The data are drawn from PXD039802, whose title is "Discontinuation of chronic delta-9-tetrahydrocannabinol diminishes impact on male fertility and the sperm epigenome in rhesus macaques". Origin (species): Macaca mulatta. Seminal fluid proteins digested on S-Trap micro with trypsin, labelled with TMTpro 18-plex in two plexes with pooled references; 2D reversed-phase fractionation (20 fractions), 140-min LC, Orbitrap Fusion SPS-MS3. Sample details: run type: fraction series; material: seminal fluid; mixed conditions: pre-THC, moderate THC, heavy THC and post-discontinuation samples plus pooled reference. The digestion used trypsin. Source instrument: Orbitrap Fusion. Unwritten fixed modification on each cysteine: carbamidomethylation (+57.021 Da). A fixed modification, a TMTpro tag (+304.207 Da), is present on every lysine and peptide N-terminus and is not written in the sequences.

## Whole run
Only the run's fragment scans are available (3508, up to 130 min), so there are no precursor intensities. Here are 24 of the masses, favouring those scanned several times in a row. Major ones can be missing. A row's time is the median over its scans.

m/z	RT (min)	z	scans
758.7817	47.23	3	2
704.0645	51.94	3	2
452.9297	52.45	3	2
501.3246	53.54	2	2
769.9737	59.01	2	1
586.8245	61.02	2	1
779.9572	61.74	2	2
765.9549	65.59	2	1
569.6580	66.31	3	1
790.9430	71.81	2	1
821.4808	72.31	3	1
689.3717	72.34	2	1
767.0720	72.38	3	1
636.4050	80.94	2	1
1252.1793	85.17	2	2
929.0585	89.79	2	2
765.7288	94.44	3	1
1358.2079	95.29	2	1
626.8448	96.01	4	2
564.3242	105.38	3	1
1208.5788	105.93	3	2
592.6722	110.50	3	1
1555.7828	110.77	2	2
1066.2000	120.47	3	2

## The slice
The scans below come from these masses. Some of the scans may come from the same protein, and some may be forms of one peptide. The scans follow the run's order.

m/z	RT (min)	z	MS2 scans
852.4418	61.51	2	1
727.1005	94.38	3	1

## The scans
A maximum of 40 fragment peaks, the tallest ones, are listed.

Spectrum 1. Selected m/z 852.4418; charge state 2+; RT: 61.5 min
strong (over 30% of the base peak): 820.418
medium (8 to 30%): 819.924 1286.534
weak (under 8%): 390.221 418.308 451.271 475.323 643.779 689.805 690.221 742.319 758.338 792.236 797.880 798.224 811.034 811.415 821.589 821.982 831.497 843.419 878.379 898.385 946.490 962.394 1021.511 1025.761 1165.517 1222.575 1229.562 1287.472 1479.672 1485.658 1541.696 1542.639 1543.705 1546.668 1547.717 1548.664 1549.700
Ranked matches:
1. LGPGMADM[Oxidation]CK (good)
Annotation: b1 = 418.308, b7 = 946.490, y9-CH4SO = 1222.575, y8 = 1229.562, precursor-H2O^2 = 843.419, b2 = 475.323, y9^2 = 643.779, b6 = 831.497

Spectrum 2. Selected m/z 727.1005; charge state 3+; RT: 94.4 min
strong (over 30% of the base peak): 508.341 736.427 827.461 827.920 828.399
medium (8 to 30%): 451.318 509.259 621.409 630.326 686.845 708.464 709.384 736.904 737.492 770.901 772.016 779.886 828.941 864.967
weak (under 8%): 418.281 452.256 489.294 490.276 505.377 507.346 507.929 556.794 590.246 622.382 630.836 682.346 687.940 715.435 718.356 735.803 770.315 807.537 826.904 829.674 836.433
Ranked matches:
1. IAPQLSSEELVSLGK (good)
Annotation: y2 = 508.341, y1 = 451.318, y4 = 708.464, y3 = 621.409, y5 = 807.537

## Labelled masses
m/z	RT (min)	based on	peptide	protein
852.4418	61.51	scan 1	LGPGMADM[Oxidation]CK	Prosaposin (G7N278)
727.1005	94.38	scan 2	IAPQLSSEELVSLGK	AFM